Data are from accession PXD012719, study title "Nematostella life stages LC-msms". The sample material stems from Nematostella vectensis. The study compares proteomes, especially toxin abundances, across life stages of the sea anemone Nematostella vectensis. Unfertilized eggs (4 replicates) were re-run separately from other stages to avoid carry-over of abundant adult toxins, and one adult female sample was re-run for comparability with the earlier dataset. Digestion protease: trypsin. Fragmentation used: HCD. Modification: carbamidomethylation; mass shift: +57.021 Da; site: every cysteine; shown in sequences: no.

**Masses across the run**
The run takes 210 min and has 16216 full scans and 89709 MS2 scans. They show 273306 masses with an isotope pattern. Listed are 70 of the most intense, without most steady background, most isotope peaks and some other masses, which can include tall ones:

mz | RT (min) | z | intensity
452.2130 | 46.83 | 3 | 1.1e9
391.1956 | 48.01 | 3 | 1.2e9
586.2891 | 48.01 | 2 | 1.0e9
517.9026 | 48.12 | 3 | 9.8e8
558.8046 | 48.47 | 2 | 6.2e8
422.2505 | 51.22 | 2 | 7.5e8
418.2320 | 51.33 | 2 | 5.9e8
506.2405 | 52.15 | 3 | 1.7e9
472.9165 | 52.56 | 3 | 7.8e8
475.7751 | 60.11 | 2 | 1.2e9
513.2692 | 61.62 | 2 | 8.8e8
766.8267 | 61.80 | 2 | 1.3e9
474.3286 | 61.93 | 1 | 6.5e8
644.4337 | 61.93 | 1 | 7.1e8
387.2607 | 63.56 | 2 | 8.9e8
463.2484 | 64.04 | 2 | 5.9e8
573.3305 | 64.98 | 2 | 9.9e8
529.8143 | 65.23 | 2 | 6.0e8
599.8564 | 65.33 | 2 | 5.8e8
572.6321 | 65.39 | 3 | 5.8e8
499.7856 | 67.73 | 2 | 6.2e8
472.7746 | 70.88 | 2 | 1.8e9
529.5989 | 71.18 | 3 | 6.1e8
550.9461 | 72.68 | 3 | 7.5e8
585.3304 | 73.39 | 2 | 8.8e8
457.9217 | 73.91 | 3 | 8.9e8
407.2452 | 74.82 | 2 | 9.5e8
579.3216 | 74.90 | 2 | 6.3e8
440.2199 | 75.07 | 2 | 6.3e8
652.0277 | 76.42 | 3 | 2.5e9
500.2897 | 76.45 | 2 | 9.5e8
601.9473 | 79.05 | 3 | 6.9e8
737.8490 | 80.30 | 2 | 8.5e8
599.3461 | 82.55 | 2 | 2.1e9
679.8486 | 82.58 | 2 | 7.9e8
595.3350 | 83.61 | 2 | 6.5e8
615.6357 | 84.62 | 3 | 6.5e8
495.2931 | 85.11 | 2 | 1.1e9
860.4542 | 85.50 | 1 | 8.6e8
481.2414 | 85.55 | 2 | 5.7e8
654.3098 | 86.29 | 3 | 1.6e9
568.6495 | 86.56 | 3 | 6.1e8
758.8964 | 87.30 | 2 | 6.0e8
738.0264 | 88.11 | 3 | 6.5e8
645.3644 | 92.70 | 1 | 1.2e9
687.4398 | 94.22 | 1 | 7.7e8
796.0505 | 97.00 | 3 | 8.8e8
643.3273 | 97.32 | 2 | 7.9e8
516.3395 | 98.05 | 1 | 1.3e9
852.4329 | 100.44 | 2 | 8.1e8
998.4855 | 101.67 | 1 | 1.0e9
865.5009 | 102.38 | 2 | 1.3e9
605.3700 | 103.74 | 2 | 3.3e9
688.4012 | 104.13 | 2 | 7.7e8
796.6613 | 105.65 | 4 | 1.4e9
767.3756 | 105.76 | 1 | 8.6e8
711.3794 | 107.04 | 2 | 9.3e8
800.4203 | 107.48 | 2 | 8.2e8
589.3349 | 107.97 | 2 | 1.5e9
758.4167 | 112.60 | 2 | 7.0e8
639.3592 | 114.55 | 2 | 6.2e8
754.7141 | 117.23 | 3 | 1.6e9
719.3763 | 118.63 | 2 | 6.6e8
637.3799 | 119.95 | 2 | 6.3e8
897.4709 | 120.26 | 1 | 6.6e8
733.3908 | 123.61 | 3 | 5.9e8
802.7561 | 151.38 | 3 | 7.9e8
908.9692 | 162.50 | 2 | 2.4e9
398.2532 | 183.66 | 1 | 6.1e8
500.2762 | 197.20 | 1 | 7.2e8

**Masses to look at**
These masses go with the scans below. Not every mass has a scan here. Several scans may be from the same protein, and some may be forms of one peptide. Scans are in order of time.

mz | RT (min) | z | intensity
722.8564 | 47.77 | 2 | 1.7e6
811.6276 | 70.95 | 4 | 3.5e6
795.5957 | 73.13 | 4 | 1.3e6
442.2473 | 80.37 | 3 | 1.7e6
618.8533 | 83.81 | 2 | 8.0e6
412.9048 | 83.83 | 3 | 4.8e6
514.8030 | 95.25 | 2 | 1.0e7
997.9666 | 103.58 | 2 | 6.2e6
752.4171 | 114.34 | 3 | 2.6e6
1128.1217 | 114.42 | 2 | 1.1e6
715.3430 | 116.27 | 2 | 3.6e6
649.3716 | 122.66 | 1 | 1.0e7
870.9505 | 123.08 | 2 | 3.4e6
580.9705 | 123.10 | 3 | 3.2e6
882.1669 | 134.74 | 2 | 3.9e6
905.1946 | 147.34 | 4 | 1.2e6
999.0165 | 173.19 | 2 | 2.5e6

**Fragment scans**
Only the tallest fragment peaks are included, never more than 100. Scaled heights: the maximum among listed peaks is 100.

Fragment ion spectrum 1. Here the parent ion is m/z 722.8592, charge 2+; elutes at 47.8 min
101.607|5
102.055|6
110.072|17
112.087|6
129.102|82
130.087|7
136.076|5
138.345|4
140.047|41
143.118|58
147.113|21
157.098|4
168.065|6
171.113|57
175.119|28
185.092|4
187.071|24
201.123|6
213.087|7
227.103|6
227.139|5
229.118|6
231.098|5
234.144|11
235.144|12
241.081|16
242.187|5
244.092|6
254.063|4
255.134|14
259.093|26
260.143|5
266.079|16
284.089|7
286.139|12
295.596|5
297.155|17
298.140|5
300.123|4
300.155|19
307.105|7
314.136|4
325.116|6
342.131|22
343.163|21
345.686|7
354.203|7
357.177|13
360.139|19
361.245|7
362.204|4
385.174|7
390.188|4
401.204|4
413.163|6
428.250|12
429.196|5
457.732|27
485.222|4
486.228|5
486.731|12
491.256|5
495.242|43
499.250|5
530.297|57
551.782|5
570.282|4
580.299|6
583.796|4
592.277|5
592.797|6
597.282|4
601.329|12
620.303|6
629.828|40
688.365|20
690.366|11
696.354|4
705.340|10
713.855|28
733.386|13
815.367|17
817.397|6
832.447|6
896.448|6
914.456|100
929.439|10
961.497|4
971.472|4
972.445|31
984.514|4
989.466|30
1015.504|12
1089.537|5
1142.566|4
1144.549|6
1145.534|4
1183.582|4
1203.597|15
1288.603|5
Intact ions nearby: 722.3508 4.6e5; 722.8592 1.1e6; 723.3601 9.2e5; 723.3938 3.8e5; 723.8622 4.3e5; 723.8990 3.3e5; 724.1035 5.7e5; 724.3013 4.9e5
Proposed sequence: AVEETPESAPAQSK picked at isotope +1
Probability correct: 90%
Assigned peaks: imm E (102.055), y1-H2O (129.102), y1-NH3 (130.087), a2 (143.118), y1 (147.113), b2 (171.113), y2 (234.144), int. PAQ (297.155), b3 (300.155), int. PES (314.136), int. EET-H2O (342.131), int. EET (360.139), y3 (362.204), int. PESA (385.174), a4 (401.204), b4 (429.196), y9^2+ (457.732), y10-H2O^2+ (499.250), y5 (530.297), y6 (601.329), y7 (688.365), y8 (817.397), y9-H2O (896.448), y9 (914.456), y10 (1015.504), y11 (1144.549)

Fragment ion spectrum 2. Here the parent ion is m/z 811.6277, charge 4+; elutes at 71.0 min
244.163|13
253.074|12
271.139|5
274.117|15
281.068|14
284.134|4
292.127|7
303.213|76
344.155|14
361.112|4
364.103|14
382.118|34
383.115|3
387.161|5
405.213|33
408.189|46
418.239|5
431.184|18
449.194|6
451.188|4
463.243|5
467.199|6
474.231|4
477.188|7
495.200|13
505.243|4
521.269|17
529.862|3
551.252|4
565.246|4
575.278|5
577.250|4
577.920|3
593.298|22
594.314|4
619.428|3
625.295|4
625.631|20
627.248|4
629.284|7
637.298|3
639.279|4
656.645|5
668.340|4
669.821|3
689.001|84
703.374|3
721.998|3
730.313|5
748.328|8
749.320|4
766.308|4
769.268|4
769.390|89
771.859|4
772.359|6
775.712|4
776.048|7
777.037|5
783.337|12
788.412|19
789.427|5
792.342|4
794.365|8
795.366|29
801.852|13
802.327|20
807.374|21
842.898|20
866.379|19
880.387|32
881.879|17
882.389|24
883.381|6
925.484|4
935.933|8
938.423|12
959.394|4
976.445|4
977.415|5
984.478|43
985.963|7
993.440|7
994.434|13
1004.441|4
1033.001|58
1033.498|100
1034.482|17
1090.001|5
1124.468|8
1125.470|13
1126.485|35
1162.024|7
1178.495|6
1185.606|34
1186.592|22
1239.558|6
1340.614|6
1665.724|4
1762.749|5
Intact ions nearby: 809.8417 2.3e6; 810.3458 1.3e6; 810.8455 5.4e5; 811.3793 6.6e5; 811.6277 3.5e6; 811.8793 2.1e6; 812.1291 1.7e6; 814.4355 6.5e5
Proposed sequence: SQQSPTYQGSNPPWAANQDPYHGALEDKR picked at isotope +1
Probability correct: 99%
Assigned peaks: y2 (303.213), b3 (344.155), int. QGSN (387.161), y3 (418.239), b4 (431.184), y8^2+ (463.243), y10^2+ (593.298), b6 (629.284), y17^3+ (656.645), y18^3+ (689.001), y13^2+ (771.859), y13^2+ 13C (772.359), y7 (788.412), b7 (792.342), y14^2+ (807.374), y15^2+ (842.898), y8 (925.484), y16^2+ (935.933), b9 (977.415), y17^2+ (984.478), y18^2+ (1033.001), y18^2+ 13C (1033.498), y19^2+ (1090.001), y21^2+ (1162.024), b11 (1178.495), y10 (1185.606)

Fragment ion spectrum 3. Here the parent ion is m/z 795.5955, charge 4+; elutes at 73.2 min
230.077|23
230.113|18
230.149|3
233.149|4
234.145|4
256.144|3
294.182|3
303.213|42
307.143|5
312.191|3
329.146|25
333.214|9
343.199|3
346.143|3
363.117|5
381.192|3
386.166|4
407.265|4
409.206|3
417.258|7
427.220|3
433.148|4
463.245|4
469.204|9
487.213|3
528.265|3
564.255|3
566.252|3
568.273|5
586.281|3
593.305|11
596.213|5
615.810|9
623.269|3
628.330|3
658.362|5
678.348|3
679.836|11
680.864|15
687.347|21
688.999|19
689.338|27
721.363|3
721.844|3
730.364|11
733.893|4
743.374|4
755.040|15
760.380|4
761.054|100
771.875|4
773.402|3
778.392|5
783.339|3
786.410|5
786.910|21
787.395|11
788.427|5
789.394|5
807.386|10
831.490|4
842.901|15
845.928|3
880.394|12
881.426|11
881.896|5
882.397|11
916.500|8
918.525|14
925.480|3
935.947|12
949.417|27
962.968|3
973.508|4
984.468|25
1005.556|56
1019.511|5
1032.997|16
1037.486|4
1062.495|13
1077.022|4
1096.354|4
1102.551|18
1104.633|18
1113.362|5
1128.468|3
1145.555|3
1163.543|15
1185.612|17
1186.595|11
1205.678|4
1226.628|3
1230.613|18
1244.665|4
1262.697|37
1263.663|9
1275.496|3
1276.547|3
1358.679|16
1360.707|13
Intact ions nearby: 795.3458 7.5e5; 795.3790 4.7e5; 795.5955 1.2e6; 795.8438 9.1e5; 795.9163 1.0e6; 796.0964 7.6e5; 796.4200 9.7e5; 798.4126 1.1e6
Proposed sequence: SGGCAYQDCNPPWAANQDPYHGALEDKR picked at isotope +2
Probability correct: 90%
Assigned peaks: y2 (303.213), b5 (433.148), y8^2+ (463.245), y10^2+ (593.305), b6 (596.213), y18^3+ (688.999), y18^3+ 13C (689.338), y13^2+ (771.875), y7 (788.427), y14^2+ (807.386), y15^2+ (842.901), y8 (925.480), y16^2+ (935.947), y17^2+ (984.468), y18^2+ (1032.997), b10-NH3 (1096.354), b10 (1113.362), y10 (1185.612)

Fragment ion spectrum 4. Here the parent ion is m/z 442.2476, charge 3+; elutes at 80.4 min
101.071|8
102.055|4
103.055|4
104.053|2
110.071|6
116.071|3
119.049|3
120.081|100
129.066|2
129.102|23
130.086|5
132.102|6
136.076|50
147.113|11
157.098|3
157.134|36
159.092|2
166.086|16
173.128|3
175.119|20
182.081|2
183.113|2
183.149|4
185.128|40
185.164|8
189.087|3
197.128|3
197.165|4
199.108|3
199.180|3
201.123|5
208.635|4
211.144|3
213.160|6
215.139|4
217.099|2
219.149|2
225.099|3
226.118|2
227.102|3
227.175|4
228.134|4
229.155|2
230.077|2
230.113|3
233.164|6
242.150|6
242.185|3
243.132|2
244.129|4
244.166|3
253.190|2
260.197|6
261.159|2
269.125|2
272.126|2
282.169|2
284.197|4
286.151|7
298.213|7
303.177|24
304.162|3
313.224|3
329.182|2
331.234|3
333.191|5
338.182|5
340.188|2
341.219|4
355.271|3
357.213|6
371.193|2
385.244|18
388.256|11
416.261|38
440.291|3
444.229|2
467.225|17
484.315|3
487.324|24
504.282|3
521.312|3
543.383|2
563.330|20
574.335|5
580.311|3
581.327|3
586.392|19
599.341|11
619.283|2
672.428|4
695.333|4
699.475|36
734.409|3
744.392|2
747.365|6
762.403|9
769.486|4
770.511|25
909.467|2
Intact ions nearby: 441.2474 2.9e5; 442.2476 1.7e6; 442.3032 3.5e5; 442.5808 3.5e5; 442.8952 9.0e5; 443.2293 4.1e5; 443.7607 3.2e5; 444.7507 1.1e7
Proposed sequence: KLIEDYFIQR
Probability correct: 99%
Assigned peaks: imm Q (101.071), imm E (102.055), imm F (120.081), imm Y (136.076), y1 (175.119), y3^2+ (208.635), b2 (242.185), y4^2+ (282.169), y2-NH3 (286.151), y2 (303.177), b3 (355.271), y3 (416.261), b4 (484.315), y4 (563.330), b5-H2O (581.327), b5 (599.341), a6 (734.409), b6-H2O (744.392), b6 (762.403), b7 (909.467)

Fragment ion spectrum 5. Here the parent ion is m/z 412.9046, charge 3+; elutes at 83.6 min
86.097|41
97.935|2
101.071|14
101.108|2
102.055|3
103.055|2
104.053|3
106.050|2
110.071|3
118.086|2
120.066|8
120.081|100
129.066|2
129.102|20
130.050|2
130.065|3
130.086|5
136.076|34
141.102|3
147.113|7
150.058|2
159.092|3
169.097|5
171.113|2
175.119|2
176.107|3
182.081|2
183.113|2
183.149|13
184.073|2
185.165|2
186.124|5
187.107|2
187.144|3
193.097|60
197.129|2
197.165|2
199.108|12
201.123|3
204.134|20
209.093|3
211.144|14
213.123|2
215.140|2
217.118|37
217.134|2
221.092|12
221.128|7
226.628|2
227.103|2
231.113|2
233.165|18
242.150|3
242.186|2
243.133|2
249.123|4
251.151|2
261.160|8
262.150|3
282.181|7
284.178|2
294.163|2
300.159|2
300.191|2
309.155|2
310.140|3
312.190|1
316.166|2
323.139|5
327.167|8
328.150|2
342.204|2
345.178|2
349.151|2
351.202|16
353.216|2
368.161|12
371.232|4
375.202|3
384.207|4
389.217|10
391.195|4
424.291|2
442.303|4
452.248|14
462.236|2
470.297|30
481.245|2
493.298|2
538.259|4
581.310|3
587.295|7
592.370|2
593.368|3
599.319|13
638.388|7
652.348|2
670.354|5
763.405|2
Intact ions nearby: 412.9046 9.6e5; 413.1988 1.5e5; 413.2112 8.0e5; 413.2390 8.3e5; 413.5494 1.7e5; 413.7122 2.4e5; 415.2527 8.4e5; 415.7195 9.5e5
Proposed sequence: KIEVPAFTFGK
Probability correct: 99%
Assigned peaks: imm L/I (86.097), a1 (101.108), imm E (102.055), imm F (120.081), y1-H2O (129.102), y1-NH3 (130.086), int. PA-CO (141.102), y1 (147.113), int. PA (169.097), y3^2+ (176.107), y2-H2O (186.124), y2-NH3 (187.107), int. VP (197.129), y2 (204.134), int. IE-CO (215.140), int. FT-CO (221.128), y4^2+ (226.628), int. FT-H2O (231.113), b2 (242.186), int. IE (243.133), int. FT (249.123), b5^2+ (284.178), y5^2+ (300.159), int. PAF (316.166), y6-NH3^2+ (327.167), int. IEV (342.204), y3 (351.202), b3-H2O (353.216), b3 (371.232), y7-H2O^2+ (375.202), y7^2+ (384.207), a4 (442.303), y4 (452.248), b4 (470.297), y5-H2O (581.310), y5 (599.319), b6 (638.388), y6-H2O (652.348), y6 (670.354)

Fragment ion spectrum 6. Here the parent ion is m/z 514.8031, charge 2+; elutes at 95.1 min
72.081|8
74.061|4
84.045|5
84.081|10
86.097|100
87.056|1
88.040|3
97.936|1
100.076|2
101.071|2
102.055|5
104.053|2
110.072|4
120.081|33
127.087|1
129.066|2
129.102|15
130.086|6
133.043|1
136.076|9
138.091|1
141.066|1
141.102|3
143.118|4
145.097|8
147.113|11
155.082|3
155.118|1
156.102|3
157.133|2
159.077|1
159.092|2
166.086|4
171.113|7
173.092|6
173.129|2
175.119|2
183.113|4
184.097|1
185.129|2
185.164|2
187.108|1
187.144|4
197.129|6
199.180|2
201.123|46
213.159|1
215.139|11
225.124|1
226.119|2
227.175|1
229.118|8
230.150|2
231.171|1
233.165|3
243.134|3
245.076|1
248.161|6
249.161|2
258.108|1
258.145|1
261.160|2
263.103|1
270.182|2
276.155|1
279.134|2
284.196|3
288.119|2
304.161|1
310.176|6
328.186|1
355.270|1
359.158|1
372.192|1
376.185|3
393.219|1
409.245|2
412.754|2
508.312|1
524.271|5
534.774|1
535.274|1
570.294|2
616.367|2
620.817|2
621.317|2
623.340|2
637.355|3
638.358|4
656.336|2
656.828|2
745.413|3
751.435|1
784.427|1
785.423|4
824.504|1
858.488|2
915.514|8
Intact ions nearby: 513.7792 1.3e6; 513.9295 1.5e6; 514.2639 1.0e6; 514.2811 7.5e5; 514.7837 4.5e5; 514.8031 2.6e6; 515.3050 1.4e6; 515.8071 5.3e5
Proposed sequence: IGLENLLEK
Probability correct: 99%
Assigned peaks: imm E-H2O (84.045), imm K-NH3 (84.081), imm L/I (86.097), imm N (87.056), imm E (102.055), y1-H2O (129.102), y1-NH3 (130.086), a2 (143.118), y1 (147.113), b2 (171.113), y2-H2O (258.145), y2 (276.155), b3 (284.196), y5 (616.367), b6-NH3 (623.340), y6 (745.413), y7 (858.488), y8 (915.514)

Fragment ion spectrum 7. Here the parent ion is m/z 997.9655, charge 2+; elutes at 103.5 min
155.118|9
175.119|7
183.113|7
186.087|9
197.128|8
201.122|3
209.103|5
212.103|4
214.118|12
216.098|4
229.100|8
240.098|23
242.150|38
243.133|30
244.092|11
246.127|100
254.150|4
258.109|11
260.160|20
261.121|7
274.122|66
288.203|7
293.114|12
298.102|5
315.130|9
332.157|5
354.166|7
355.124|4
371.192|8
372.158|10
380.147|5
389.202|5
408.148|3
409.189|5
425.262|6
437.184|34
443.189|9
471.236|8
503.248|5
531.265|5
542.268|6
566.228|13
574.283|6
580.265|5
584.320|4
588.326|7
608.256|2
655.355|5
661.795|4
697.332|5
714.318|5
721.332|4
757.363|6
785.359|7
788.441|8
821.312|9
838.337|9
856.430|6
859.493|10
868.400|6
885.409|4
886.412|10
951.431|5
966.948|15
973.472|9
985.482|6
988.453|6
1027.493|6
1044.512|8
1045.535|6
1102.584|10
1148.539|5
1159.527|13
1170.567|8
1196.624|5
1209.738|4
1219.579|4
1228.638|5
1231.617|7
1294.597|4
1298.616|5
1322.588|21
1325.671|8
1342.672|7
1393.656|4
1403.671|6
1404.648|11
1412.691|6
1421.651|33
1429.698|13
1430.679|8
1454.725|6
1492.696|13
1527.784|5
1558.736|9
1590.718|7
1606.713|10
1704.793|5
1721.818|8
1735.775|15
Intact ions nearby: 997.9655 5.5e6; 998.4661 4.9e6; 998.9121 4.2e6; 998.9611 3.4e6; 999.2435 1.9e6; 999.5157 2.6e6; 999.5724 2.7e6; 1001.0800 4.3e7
Proposed sequence: CLYESNAIAHYVANEQL
Probability correct: 99%
Assigned peaks: int. NA (186.087), int. AH (209.103), int. NE-CO (216.098), int. EQ-H2O (240.098), y2-H2O (242.150), y2-NH3 (243.133), int. NE (244.092), a2 (246.127), int. EQ (258.109), y2 (260.160), b2 (274.122), int. YE (293.114), int. ANE (315.130), y3-H2O (371.192), int. YES (380.147), y3 (389.202), a3 (409.189), b3 (437.184), int. ANEQ (443.189), int. AHYV (471.236), y4 (503.248), b4 (566.228), y5 (574.283), b10^2+ (580.265), b11^2+ (661.795), b7-NH3 (821.312), b7 (838.337), b15^2+ (868.400), b8 (951.431), y8 (973.472), y9-NH3 (1027.493), y9 (1044.512), b10 (1159.527), y11 (1228.638), b11 (1322.588), y12-NH3 (1325.671), y12 (1342.672), a12 (1393.656), b12-NH3 (1404.648), y13-NH3 (1412.691), b12 (1421.651), y13 (1429.698), b13 (1492.696), y14 (1558.736), b14 (1606.713), y15-NH3 (1704.793), y15 (1721.818), b15 (1735.775)

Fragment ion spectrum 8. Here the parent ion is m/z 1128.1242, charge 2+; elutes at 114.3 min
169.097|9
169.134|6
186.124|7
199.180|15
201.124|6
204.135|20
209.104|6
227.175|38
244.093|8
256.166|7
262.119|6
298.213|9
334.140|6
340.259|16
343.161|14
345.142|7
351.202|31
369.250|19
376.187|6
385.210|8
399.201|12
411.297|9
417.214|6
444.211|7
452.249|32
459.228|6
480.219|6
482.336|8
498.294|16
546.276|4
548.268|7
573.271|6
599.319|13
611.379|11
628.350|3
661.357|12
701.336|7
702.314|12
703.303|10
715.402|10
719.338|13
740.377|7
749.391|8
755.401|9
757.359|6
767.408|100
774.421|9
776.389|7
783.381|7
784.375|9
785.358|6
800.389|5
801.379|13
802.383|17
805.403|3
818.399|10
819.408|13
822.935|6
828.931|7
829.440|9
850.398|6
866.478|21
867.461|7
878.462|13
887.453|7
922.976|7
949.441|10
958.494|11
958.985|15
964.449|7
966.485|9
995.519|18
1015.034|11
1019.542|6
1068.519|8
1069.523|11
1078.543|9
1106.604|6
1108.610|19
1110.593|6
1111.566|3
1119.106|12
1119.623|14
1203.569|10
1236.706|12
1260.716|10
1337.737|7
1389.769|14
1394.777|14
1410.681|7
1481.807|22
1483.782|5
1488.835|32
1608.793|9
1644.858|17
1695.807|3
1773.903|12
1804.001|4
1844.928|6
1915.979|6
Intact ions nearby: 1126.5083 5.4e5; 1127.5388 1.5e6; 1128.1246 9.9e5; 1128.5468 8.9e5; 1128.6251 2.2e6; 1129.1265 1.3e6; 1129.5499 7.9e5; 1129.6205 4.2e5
Against scan 5, this peptide measures about 1018.54 Da heavier. The peaks in common include scan 5's y2, y3, y4 and y5. Shifted by that mass: that scan's b2 to 1260.716 (b12 here), b3 to 1389.769 (b13 here), b4 to 1488.835 (b14 here).
Proposed sequence: ILIAAEYSGTKIEVPAFTFGK
Probability correct: 99%
Assigned peaks: int. PA (169.097), y2-H2O (186.124), a2 (199.180), y2 (204.135), b2 (227.175), int. IAA (256.166), int. LIA (298.213), b3 (340.259), y3 (351.202), int. LIAA (369.250), int. IAAE (385.210), b4 (411.297), int. PAFT (417.214), y4 (452.249), b5 (482.336), y5 (599.319), b6 (611.379), y7-H2O (749.391), y7 (767.408), y15^2+ (822.935), y8 (866.478), y16-H2O^2+ (878.462), y16^2+ (887.453), y17^2+ (922.976), y18^2+ (958.494), y9 (995.519), y19^2+ (1015.034), b10 (1019.542), y10 (1108.610), precursor-H2O^2+ (1119.106), precursor-NH3^2+ (1119.623), y11 (1236.706), b12 (1260.716), y12 (1337.737), b13 (1389.769), y13 (1394.777), y14 (1481.807), b14 (1488.835), y15 (1644.858), y16 (1773.903), b17 (1804.001), y17 (1844.928), y18 (1915.979)

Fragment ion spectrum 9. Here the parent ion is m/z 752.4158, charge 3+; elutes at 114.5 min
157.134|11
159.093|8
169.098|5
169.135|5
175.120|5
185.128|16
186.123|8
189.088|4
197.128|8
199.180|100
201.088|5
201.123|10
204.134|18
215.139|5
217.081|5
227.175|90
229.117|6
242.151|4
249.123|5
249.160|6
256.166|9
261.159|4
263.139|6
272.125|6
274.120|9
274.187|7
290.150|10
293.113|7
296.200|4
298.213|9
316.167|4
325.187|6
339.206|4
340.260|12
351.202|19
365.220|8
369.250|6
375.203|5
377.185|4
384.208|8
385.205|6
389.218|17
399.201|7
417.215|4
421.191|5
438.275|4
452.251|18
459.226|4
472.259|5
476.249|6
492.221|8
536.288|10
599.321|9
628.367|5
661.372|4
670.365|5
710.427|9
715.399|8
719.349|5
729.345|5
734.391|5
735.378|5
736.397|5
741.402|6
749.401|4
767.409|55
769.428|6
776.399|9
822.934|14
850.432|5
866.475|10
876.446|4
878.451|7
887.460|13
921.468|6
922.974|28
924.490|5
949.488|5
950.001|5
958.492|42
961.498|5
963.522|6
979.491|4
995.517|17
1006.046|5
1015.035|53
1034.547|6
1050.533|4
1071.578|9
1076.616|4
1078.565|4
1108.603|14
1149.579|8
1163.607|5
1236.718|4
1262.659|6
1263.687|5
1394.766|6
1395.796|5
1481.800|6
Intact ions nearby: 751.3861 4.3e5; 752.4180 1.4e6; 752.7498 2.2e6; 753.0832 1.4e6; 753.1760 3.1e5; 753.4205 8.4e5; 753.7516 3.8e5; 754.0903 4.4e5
Same neutral mass as scan 8, at another charge and at about the same time. Recurring here: that scan's y10, y13, y14, y15^2+, y16^2+, y17^2+, y18^2+ and y19^2+.
Proposed sequence: ILIAAEYSGTKIEVPAFTFGK
Probability correct: 99%
Assigned peaks: int. IA-CO (157.134), int. PA (169.098), int. VP-CO (169.135), int. IA (185.128), y2-H2O (186.123), int. VP (197.128), a2 (199.180), int. AE (201.088), int. EV-CO (201.123), y2 (204.134), b2 (227.175), int. EV (229.117), int. FT (249.123), int. IAA (256.166), int. AAE (272.125), int. EY (293.113), int. LIA (298.213), int. PAF (316.167), b3 (340.260), y3 (351.202), int. LIAA (369.250), y7-H2O^2+ (375.203), y7^2+ (384.208), int. IAAE (385.205), int. PAFT (417.215), y4 (452.251), y5 (599.321), y14^2+ (741.402), y7-H2O (749.401), y7 (767.409), y15^2+ (822.934), y8 (866.475), y16-H2O^2+ (878.451), y16^2+ (887.460), y17^2+ (922.974), y18-H2O^2+ (949.488), y18^2+ (958.492), y9 (995.517), y19^2+ (1015.035), y20^2+ (1071.578), y10 (1108.603), y13 (1394.766), y14 (1481.800)

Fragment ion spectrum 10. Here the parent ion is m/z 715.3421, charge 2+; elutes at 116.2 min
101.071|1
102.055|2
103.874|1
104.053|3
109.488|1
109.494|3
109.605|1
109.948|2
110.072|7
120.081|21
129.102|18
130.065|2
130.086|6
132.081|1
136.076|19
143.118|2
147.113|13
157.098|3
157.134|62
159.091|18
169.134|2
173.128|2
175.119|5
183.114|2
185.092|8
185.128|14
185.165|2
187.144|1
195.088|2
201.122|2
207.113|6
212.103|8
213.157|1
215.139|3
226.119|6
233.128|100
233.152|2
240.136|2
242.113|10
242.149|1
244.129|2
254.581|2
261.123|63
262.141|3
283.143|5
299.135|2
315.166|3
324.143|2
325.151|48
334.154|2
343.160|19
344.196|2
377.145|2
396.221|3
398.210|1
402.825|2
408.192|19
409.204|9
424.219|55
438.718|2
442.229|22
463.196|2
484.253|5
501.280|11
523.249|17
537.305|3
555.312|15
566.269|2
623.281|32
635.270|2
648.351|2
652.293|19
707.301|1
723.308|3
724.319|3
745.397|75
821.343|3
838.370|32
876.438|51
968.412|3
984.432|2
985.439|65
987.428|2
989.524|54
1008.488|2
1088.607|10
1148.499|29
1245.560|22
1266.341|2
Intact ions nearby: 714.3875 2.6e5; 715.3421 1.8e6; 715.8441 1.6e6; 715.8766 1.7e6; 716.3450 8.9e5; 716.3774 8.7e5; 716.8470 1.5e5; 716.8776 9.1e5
Proposed sequence: AIPYFWENFDK
Probability correct: 99%
Assigned peaks: imm E (102.055), imm F (120.081), y1-H2O (129.102), y1-NH3 (130.086), imm Y (136.076), y1 (147.113), a2 (157.134), imm W (159.091), b2 (185.128), y2-H2O (244.129), y2 (262.141), int. NFD (377.145), int. PYF (408.192), y3 (409.204), int. FWE (463.196), y4 (523.249), y9^2+ (623.281), y5-NH3 (635.270), y5 (652.293), int. PYFWE (723.308), y6-NH3 (821.343), y6 (838.370), y7-NH3 (968.412), y7 (985.439), y8 (1148.499), y9 (1245.560)

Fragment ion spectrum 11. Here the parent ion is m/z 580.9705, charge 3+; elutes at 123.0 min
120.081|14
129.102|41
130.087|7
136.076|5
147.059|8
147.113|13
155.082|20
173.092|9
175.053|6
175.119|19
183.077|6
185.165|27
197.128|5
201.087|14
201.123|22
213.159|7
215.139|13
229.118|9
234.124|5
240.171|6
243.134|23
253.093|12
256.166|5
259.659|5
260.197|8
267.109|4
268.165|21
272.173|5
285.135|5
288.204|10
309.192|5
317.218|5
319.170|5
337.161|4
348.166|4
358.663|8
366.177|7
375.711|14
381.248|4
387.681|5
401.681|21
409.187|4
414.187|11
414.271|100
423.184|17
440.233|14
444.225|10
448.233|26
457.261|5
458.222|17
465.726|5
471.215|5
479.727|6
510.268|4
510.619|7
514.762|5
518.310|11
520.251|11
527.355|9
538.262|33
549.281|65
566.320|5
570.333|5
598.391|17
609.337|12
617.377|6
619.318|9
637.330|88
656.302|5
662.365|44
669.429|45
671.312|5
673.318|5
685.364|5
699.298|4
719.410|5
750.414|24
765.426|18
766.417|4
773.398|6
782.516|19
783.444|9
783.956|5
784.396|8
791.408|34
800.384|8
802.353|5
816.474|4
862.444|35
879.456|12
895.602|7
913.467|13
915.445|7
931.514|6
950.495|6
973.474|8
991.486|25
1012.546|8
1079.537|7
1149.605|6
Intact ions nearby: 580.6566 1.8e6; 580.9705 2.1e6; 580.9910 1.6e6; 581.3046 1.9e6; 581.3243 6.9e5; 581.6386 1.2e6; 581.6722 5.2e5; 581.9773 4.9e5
Proposed sequence: HDLTAVIEAELTCLR
Probability correct: 99%
Assigned peaks: y1 (175.119), b2 (253.093), y2 (288.204), b6^2+ (319.170), b3-H2O (348.166), b3 (366.177), b7^2+ (375.711), b8^2+ (440.233), y3 (448.233), a5 (510.268), b5-H2O (520.251), b5 (538.262), y4 (549.281), a6 (609.337), b6-H2O (619.318), b6 (637.330), y5 (662.365), b7 (750.414), y6-H2O (773.398), y6 (791.408), y7 (862.444), b8 (879.456), b9 (950.495), y8-H2O (973.474), y8 (991.486), b10 (1079.537)
Probable co-eluting peptide: VIPGLLHVLDDLANPR/3 at m/z 581.34, with b2 (213.159), y2 (272.173), y5 (570.333), y6 (685.364), y9 (1012.546), y10 (1149.605)

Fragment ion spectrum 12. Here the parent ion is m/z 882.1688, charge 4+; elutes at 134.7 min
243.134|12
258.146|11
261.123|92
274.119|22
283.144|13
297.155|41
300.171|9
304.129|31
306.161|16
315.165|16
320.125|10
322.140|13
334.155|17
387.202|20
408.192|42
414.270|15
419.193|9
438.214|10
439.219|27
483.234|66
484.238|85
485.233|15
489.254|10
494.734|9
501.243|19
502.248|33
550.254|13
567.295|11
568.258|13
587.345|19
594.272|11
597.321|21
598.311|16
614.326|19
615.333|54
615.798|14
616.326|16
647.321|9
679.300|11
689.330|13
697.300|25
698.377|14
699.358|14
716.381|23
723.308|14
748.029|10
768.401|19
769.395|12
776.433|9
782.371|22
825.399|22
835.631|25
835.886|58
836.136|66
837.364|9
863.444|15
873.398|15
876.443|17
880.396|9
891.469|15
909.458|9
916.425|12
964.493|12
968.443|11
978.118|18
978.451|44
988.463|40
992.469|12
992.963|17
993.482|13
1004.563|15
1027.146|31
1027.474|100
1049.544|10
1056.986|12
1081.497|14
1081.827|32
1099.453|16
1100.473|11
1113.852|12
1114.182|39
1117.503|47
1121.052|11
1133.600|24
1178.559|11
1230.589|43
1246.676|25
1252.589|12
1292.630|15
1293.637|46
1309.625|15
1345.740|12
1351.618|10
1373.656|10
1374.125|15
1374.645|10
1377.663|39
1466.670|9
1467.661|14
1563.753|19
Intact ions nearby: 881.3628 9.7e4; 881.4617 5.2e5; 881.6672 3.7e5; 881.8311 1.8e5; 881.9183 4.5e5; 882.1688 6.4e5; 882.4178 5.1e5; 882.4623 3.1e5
Proposed sequence: AIPYFWENFDKEGYSLWFLEYKEEYEK picked at isotope +2
Probability correct: 95%
Close rivals: AIPYFWEN[Deamidated]FDKEGYSLWFLEYKEEYEK picked at isotope +1 [5%]
Either deamidation, or the instrument picked a heavier isotope.
Assigned peaks (top candidate): y2-H2O (258.146), int. KEG-H2O (297.155), int. KEG (315.165), int. SLW (387.202), int. PYF (408.192), y3 (439.219), y7^2+ (494.734), y4-H2O (550.254), y4 (568.258), int. PYFW (594.272), y9^2+ (615.798), y5-H2O (679.300), y10^2+ (689.330), y5 (697.300), y11^2+ (782.371), y6 (825.399), y25^4+ (835.631), y25^4+ 13C (835.886), y25^4+ 13C2 (836.136), y22^3+ (978.118), y22^3+ 13C (978.451), y7 (988.463), y15^2+ (992.469), y15^2+ 13C (992.963), y23^3+ (1027.146), y23^3+ 13C (1027.474), y16^2+ (1056.986), y24^3+ (1081.497), y24^3+ 13C (1081.827), y8-NH3 (1100.473), y25^3+ (1113.852), y25^3+ 13C (1114.182), y8 (1117.503), y17^2+ (1121.052), y18^2+ (1178.559), y9 (1230.589), y21^2+ (1373.656), y10 (1377.663), y22^2+ (1466.670), y11 (1563.753)

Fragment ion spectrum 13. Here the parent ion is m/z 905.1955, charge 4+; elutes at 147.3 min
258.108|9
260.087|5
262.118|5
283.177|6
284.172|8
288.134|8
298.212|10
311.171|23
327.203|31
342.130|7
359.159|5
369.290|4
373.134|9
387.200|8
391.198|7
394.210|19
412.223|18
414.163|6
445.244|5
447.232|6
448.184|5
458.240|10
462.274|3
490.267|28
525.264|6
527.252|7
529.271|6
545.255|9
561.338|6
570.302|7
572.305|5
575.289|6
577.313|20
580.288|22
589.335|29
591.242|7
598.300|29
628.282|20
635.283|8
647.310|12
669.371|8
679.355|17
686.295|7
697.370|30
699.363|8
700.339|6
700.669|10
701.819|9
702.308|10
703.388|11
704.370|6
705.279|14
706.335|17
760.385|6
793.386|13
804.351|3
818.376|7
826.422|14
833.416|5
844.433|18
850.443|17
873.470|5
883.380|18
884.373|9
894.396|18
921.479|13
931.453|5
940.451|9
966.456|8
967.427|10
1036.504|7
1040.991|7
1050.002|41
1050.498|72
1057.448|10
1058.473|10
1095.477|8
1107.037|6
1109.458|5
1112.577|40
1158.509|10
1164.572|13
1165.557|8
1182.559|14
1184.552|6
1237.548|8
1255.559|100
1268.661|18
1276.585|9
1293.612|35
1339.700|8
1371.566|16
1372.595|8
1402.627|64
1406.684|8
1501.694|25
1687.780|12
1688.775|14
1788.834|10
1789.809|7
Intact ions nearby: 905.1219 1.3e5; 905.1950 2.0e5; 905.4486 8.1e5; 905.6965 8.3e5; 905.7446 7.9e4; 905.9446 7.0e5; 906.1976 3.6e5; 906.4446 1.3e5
Proposed sequence: VVQYVNFADQELLPAAATWVFPTYGMMQYHK
Probability correct: 99%
Assigned peaks: int. QE (258.108), int. NF (262.118), y2 (284.172), int. TW (288.134), int. PAAA (311.171), b3 (327.203), int. DQE (373.134), int. TWV (387.200), int. VQY (391.198), int. VFPT (445.244), y3 (447.232), int. NFAD (448.184), int. ATWV (458.240), a4 (462.274), b4 (490.267), a5 (561.338), b5-NH3 (572.305), y4 (575.289), b5 (589.335), int. PAAATW (598.300), y10^2+ (628.282), y18^3+ (700.339), y18^3+ 13C (700.669), y11^2+ (701.819), b6 (703.388), y5 (706.335), b7-NH3 (833.416), b7 (850.443), y7 (894.396), b8 (921.479), b9 (1036.504), y18-H2O^2+ (1040.991), y18^2+ (1050.002), y18^2+ 13C (1050.498), y8 (1057.448), y9 (1158.509), b10 (1164.572), y10-H2O (1237.548), y10 (1255.559), b11-NH3 (1276.585), b11 (1293.612), y11 (1402.627), b12 (1406.684), y12 (1501.694), y13 (1687.780), y13 13C (1688.775), y14 (1788.834)

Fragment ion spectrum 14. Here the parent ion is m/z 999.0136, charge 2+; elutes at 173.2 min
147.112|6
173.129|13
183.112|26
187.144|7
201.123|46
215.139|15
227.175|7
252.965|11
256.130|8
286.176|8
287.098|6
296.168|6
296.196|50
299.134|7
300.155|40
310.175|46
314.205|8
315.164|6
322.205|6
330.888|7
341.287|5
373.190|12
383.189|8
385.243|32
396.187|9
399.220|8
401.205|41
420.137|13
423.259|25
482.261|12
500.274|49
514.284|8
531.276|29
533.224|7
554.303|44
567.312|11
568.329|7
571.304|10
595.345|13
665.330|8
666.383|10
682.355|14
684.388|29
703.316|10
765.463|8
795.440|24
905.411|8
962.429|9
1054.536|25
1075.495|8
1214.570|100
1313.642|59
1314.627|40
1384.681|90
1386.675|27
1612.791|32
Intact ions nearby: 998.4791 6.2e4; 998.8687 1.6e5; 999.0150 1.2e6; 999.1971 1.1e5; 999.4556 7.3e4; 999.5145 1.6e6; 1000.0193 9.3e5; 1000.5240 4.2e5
Proposed sequence: VTLADIAVCCVLQMLYK
Probability correct: 99%
Assigned peaks: y1 (147.112), a2 (173.129), b2-H2O (183.112), int. TL-CO (187.144), b2 (201.123), int. TL (215.139), int. TLA (286.176), b3-H2O (296.196), int. LAD (300.155), y2 (310.175), b3 (314.205), int. CVL (373.190), b4 (385.243), int. DIAV (399.220), int. TLAD (401.205), int. VCC (420.137), y3 (423.259), b5-H2O (482.261), b5 (500.274), int. CCVL (533.224), y4 (554.303), b6-H2O (595.345), y5-NH3 (665.330), b7-H2O (666.383), y5 (682.355), b7 (684.388), b8-H2O (765.463), y6 (795.440), y8 (1054.536), y9 (1214.570), y10 (1313.642), y11 (1384.681), y13 (1612.791)

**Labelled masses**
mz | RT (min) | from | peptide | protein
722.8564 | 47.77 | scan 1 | AVEETPESAPAQSK picked at isotope +1 | Vesicle tethering protein Uso1/P115-like head domain-containing protein (A7RSQ0)
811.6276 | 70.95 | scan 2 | SQQSPTYQGSNPPWAANQDPYHGALEDKR picked at isotope +1 | Uncharacterized protein (A7SJY6)
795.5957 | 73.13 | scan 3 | SGGCAYQDCNPPWAANQDPYHGALEDKR picked at isotope +2 | Uncharacterized protein (A7SJY6)
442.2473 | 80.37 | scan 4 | KLIEDYFIQR | Elongation factor 1-gamma (A7RIW1)
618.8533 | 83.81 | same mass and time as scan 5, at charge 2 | KIEVPAFTFGK | Elongation factor 1-gamma (A7RIW1)
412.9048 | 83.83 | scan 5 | KIEVPAFTFGK | Elongation factor 1-gamma (A7RIW1)
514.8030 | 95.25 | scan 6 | IGLENLLEK | Vesicle tethering protein Uso1/P115-like head domain-containing protein (A7RSQ0)
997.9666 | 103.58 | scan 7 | CLYESNAIAHYVANEQL | Elongation factor 1-gamma (A7RIW1)
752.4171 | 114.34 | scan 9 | ILIAAEYSGTKIEVPAFTFGK | Elongation factor 1-gamma (A7RIW1)
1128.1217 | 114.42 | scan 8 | ILIAAEYSGTKIEVPAFTFGK | Elongation factor 1-gamma (A7RIW1)
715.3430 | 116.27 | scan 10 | AIPYFWENFDK | Elongation factor 1-gamma (A7RIW1)
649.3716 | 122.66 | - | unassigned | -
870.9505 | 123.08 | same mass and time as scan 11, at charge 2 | HDLTAVIEAELTCLR | Uncharacterized protein (A7SJY6)
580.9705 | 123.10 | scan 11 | HDLTAVIEAELTCLR | Uncharacterized protein (A7SJY6)
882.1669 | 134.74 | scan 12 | AIPYFWENFDKEGYSLWFLEYKEEYEK picked at isotope +2 | Elongation factor 1-gamma (A7RIW1)
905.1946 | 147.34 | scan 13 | VVQYVNFADQELLPAAATWVFPTYGMMQYHK | Elongation factor 1-gamma (A7RIW1)
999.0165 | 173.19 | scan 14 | VTLADIAVCCVLQMLYK | Elongation factor 1-gamma (A7RIW1)

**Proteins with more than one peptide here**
- Scans 1 and 6: 2 peptides of Vesicle tethering protein Uso1/P115-like head domain-containing protein (NEMVEDRAFT_v1g181511, A7RSQ0). These scans cover residues 574-582 and 629-642 of its 688 residues.
- Scans 2, 3 and 11: 3 peptides of Uncharacterized protein (NEMVEDRAFT_v1g245778, A7SJY6). These scans cover residues 62-90, 119-146 and 218-232 of its 375 residues.
- Scans 4, 5, 7, 8, 9, 10, 12, 13 and 14: 8 peptides of Elongation factor 1-gamma (NEMVEDRAFT_v1g178546, A7RIW1). These scans cover residues 18-38, 64-80, 91-121, 153-169, 292-318 and 399-408 of its 425 residues.